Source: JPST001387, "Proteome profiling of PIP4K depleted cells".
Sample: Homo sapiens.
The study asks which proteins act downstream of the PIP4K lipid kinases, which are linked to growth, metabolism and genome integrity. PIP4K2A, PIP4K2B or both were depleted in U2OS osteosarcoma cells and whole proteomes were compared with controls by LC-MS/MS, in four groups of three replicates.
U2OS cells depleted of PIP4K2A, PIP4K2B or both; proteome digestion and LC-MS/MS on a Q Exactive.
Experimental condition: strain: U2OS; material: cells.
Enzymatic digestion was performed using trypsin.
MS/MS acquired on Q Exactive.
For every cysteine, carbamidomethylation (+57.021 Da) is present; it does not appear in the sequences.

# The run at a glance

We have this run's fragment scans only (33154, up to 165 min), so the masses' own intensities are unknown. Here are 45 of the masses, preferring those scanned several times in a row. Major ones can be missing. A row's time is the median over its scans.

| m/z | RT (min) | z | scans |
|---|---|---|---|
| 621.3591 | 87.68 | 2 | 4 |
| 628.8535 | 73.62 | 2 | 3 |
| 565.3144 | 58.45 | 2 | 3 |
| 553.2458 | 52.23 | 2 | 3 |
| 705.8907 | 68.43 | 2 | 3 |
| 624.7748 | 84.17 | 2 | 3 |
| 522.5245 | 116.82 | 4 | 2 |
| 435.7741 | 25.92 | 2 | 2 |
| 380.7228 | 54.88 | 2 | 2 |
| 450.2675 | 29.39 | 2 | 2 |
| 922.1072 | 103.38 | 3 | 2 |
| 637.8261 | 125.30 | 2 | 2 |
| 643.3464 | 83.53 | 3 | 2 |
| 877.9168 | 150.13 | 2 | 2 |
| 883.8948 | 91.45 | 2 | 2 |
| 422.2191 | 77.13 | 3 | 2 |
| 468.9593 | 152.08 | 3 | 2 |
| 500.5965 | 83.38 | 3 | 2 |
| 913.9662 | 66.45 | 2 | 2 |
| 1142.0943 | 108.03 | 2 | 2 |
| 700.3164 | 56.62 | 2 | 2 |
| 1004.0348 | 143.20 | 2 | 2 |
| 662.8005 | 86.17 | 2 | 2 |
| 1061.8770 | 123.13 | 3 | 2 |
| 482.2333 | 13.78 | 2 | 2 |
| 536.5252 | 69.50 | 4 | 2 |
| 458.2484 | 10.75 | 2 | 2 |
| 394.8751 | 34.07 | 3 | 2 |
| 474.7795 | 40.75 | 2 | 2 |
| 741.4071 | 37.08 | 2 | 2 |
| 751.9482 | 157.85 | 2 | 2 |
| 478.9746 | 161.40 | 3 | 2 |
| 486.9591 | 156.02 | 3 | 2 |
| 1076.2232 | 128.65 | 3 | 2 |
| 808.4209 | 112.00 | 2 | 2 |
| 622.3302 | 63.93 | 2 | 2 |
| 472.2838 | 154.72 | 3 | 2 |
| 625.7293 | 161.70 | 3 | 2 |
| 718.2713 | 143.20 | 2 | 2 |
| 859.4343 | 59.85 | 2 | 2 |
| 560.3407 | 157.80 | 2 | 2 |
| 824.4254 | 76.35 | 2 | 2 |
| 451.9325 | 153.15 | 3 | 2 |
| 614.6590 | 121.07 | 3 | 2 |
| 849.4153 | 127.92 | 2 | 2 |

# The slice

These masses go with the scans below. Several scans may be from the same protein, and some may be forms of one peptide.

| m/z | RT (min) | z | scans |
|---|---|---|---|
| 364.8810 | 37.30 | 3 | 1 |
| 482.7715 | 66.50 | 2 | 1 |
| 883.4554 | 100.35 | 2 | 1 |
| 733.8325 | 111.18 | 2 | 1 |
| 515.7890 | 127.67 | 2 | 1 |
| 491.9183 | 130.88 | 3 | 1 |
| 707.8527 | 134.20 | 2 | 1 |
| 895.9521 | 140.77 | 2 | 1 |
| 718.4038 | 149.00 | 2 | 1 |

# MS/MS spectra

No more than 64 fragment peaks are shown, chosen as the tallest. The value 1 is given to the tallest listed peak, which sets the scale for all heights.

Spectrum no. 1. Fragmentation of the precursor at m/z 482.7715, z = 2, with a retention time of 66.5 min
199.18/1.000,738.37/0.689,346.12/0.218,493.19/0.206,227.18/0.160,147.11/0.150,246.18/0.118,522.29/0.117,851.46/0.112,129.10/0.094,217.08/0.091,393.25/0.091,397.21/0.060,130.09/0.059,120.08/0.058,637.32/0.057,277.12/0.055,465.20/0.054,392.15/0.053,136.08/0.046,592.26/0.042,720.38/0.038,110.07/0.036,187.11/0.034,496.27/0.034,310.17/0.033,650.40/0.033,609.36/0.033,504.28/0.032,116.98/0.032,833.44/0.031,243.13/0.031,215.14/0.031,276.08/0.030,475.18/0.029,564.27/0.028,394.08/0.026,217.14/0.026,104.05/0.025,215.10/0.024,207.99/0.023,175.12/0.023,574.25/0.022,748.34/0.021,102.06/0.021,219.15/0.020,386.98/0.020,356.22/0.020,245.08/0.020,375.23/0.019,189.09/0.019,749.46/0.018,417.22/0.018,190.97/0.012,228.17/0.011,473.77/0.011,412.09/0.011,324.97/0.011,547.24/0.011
Peaks accounted for: 147.11 y1, 246.18 y2, 393.25 y3, 522.29 y4, 637.32 y5, 738.37 y6, 851.46 y7, 227.18 b2, 129.10 y1-H2O, 130.09 y1-NH3, 228.17 y2-H2O, 504.28 y4-H2O, 833.44 y7-H2O, 417.22 y7-H2O²⁺, 199.18 a2, 473.77 precursor-H2O²⁺, 189.09 internal TD-CO, 215.14 internal IT, 217.08 internal TD, 245.08 internal DE, 277.12 internal EF, 346.12 internal TDE, 392.15 internal DEF, 493.19 internal TDEF, 102.06 imm E, 120.08 imm F
Putative peptide: LITDEFVK (high)
Source protein: Melanoma-associated antigen D2 (MAGED2, Q9UNF1) (or a close relative)

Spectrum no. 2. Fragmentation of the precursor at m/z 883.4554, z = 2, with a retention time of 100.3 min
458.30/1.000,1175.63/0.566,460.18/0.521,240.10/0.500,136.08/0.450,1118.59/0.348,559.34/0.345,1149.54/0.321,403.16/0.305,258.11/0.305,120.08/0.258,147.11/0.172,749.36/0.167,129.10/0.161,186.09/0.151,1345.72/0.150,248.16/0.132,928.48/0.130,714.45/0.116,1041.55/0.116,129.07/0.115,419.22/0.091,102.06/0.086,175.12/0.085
Peaks accounted for: 147.11 y1, 248.16 y2, 458.30 y4, 559.34 y5, 1175.63 y11, 1345.72 y13, 258.11 b2, 129.10 y1-H2O, 240.10 b2-H2O, 403.16 b3-H2O, 460.18 b4-H2O, 102.06 a1, 136.08 imm Y
Putative peptide: EQYGLGPYEAVTPLTK (high)
Source protein: TP53-binding protein 1 (TP53BP1, Q12888)

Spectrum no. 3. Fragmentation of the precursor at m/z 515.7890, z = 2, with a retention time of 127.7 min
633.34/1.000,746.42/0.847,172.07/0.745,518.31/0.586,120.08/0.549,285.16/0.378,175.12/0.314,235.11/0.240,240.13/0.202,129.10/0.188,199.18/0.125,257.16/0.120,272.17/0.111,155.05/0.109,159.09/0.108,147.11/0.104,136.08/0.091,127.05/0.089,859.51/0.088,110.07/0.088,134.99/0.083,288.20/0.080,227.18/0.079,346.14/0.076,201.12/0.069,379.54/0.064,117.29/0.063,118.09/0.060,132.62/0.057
Peaks accounted for: 175.12 y1, 288.20 y2, 518.31 y4, 633.34 y5, 746.42 y6, 859.51 y7, 172.07 b2, 285.16 b3, 155.05 b2-NH3, 257.16 a3, 199.18 internal IL-CO, 227.18 internal IL, 346.14 internal DMV
Putative peptide: GNILDMVLR (high)
Source protein: Fanconi anemia group I protein (FANCI, Q9NVI1)

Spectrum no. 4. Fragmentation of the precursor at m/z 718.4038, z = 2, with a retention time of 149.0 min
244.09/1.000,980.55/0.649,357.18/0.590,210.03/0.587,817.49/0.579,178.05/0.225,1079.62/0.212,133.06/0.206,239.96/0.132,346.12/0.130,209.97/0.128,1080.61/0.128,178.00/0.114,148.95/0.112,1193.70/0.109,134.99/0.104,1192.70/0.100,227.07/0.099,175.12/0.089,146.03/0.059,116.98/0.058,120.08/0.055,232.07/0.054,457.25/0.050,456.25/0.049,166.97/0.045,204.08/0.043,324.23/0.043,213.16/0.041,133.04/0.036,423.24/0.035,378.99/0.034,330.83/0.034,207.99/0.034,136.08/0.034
Peaks accounted for: 175.12 y1, 817.49 y7, 980.55 y8, 1079.62 y9, 1192.70 y10, 244.09 b2, 357.18 b3, 456.25 b4, 227.07 b2-NH3, 213.16 internal LV, 324.23 internal PLL, 120.08 imm F, 136.08 imm Y, 1193.70 y10 isotope
Putative peptide: DQLVYPLLAFTR (high)
Source protein: F-box only protein 7 (FBXO7, Q9Y3I1)

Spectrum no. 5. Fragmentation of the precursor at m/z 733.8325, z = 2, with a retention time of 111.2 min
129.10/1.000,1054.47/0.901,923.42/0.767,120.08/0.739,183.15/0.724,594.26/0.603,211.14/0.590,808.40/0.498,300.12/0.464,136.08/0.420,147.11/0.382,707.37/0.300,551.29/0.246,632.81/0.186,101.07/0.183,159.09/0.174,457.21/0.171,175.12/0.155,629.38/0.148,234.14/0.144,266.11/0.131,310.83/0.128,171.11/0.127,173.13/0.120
Peaks accounted for: 175.12 y1, 594.26 y5, 808.40 y7, 923.42 y8, 1054.47 y9, 632.81 y11²⁺, 300.12 b3, 457.21 internal DPLM
Putative peptide: SDPLMDTLSSMNR (high)
Source protein: Putative E3 ubiquitin-protein ligase UBR7 (UBR7, Q8N806)

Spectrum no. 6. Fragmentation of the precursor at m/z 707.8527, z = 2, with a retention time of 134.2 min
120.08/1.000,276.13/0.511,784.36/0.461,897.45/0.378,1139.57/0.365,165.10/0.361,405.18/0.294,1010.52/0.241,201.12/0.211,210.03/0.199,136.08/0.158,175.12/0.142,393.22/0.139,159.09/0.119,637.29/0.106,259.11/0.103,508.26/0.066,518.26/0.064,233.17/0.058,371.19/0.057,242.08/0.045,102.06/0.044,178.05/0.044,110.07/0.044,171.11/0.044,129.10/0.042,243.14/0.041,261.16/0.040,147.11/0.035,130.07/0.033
Peaks accounted for: 175.12 y1, 393.22 y3, 508.26 y4, 637.29 y5, 784.36 y6, 897.45 y7, 1139.57 y9, 276.13 b2, 405.18 b3, 518.26 b4, 259.11 b2-NH3, 243.14 internal EL, 371.19 internal QEL, 102.06 imm E, 120.08 imm F
Putative peptide: FQELIFEDFAR (high)
Source protein: Protein Niban 2 (NIBAN2, Q96TA1)

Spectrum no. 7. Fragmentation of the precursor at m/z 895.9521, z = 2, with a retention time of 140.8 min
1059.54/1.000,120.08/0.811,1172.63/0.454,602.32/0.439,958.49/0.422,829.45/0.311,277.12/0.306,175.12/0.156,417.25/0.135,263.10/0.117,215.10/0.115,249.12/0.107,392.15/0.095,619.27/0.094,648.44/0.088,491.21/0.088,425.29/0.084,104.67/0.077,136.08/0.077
Peaks accounted for: 175.12 y1, 417.25 y3, 602.32 y5, 829.45 y7, 958.49 y8, 1059.54 y9, 1172.63 y10, 215.10 b2, 491.21 b4, 619.27 b5, 249.12 internal FE-CO, 263.10 internal DF, 277.12 internal FE, 120.08 imm F
Putative peptide: VDFEQLTENLGQLER (high)
Source protein: FH1/FH2 domain-containing protein 1 (FHOD1, Q9Y613)

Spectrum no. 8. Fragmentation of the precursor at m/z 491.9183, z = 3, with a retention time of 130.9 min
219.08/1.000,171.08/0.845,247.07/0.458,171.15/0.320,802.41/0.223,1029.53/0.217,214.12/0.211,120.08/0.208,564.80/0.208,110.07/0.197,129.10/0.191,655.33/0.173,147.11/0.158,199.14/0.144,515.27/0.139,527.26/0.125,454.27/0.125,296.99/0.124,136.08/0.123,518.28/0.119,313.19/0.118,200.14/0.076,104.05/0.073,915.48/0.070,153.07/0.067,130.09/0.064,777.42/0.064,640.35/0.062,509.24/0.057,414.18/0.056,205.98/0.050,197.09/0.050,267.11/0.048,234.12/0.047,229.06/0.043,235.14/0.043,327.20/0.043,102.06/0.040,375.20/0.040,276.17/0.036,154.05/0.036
Peaks accounted for: 147.11 y1, 518.28 y4, 655.33 y5, 802.41 y6, 915.48 y7, 1029.53 y8, 515.27 y8²⁺, 564.80 y9²⁺, 247.07 b2, 129.10 y1-H2O, 130.09 y1-NH3, 229.06 b2-H2O, 219.08 a2, 171.15 internal VV-CO, 199.14 internal VV, 214.12 internal VN, 267.11 internal HE, 313.19 internal VVN, 327.20 internal VNL, 375.20 internal NLF, 414.18 internal FHE, 509.24 internal HELE, 527.26 internal LFHE, 102.06 imm E, 104.05 imm M, 110.07 imm H, 120.08 imm F
Putative peptide: DMVVNLFHELEK (high)
Source protein: Tuftelin-interacting protein 11 (TFIP11, Q9UBB9)

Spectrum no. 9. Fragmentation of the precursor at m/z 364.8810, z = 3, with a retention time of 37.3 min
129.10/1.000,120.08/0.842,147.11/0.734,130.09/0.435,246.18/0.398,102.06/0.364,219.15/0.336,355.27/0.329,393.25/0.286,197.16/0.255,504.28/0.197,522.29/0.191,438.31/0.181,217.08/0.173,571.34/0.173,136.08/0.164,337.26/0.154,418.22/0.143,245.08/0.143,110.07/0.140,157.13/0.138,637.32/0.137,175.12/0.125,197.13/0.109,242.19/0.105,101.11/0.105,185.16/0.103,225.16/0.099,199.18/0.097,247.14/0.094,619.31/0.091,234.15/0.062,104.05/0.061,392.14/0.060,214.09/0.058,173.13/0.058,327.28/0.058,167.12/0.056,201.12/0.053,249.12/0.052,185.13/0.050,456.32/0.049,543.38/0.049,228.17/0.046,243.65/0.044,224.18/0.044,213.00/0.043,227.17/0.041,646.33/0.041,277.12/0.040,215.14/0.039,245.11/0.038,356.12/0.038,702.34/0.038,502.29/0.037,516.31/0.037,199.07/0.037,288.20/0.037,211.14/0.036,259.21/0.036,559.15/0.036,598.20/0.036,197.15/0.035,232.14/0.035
Compared with scan 1, the neutral mass is about 128.09 Da heavier. Shared peaks include scan 1's y1, y2, y3, y4 and y5. Moved by the same mass: that scan's b2 to 355.27 (b3 here).
Peaks accounted for: 147.11 y1, 246.18 y2, 393.25 y3, 197.13 y3²⁺, 522.29 y4, 637.32 y5, 242.19 b2, 355.27 b3, 456.32 b4, 571.34 b5, 129.10 y1-H2O, 130.09 y1-NH3, 228.17 y2-H2O, 504.28 y4-H2O, 619.31 y5-H2O, 224.18 b2-H2O, 225.16 b2-NH3, 337.26 b3-H2O, 438.31 b4-H2O, 101.11 a1, 327.28 a3, 199.07 internal TD-H2O, 199.18 internal LI-CO, 215.14 internal IT, 217.08 internal TD, 219.15 internal FV-CO, 227.17 internal LI, 245.08 internal DE, 247.14 internal FV, 249.12 internal EF-CO, 277.12 internal EF, 392.14 internal DEF, 102.06 imm E, 120.08 imm F
Putative peptide: KLITDEFVK (high)
Source protein: Melanoma-associated antigen D2 (MAGED2, Q9UNF1) (or a close relative)

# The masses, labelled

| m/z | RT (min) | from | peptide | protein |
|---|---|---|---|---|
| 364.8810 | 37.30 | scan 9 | KLITDEFVK | MAGED2 (or a close relative) |
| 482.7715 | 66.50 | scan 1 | LITDEFVK | MAGED2 (or a close relative) |
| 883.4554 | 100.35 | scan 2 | EQYGLGPYEAVTPLTK | TP53BP1 |
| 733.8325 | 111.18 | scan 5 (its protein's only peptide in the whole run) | SDPLMDTLSSMNR | UBR7 (rests on one peptide) |
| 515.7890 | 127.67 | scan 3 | GNILDMVLR | FANCI |
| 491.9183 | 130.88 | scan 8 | DMVVNLFHELEK | TFIP11 |
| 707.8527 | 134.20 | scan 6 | FQELIFEDFAR | NIBAN2 |
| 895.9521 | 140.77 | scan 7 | VDFEQLTENLGQLER | FHOD1 |
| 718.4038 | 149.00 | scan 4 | DQLVYPLLAFTR | FBXO7 |

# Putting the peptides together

- Scans 1 and 9: 2 peptides of Melanoma-associated antigen D2 (MAGED2, Q9UNF1). These scans cover residues 414-422 of its 606 residues. Each could also come from a close relative.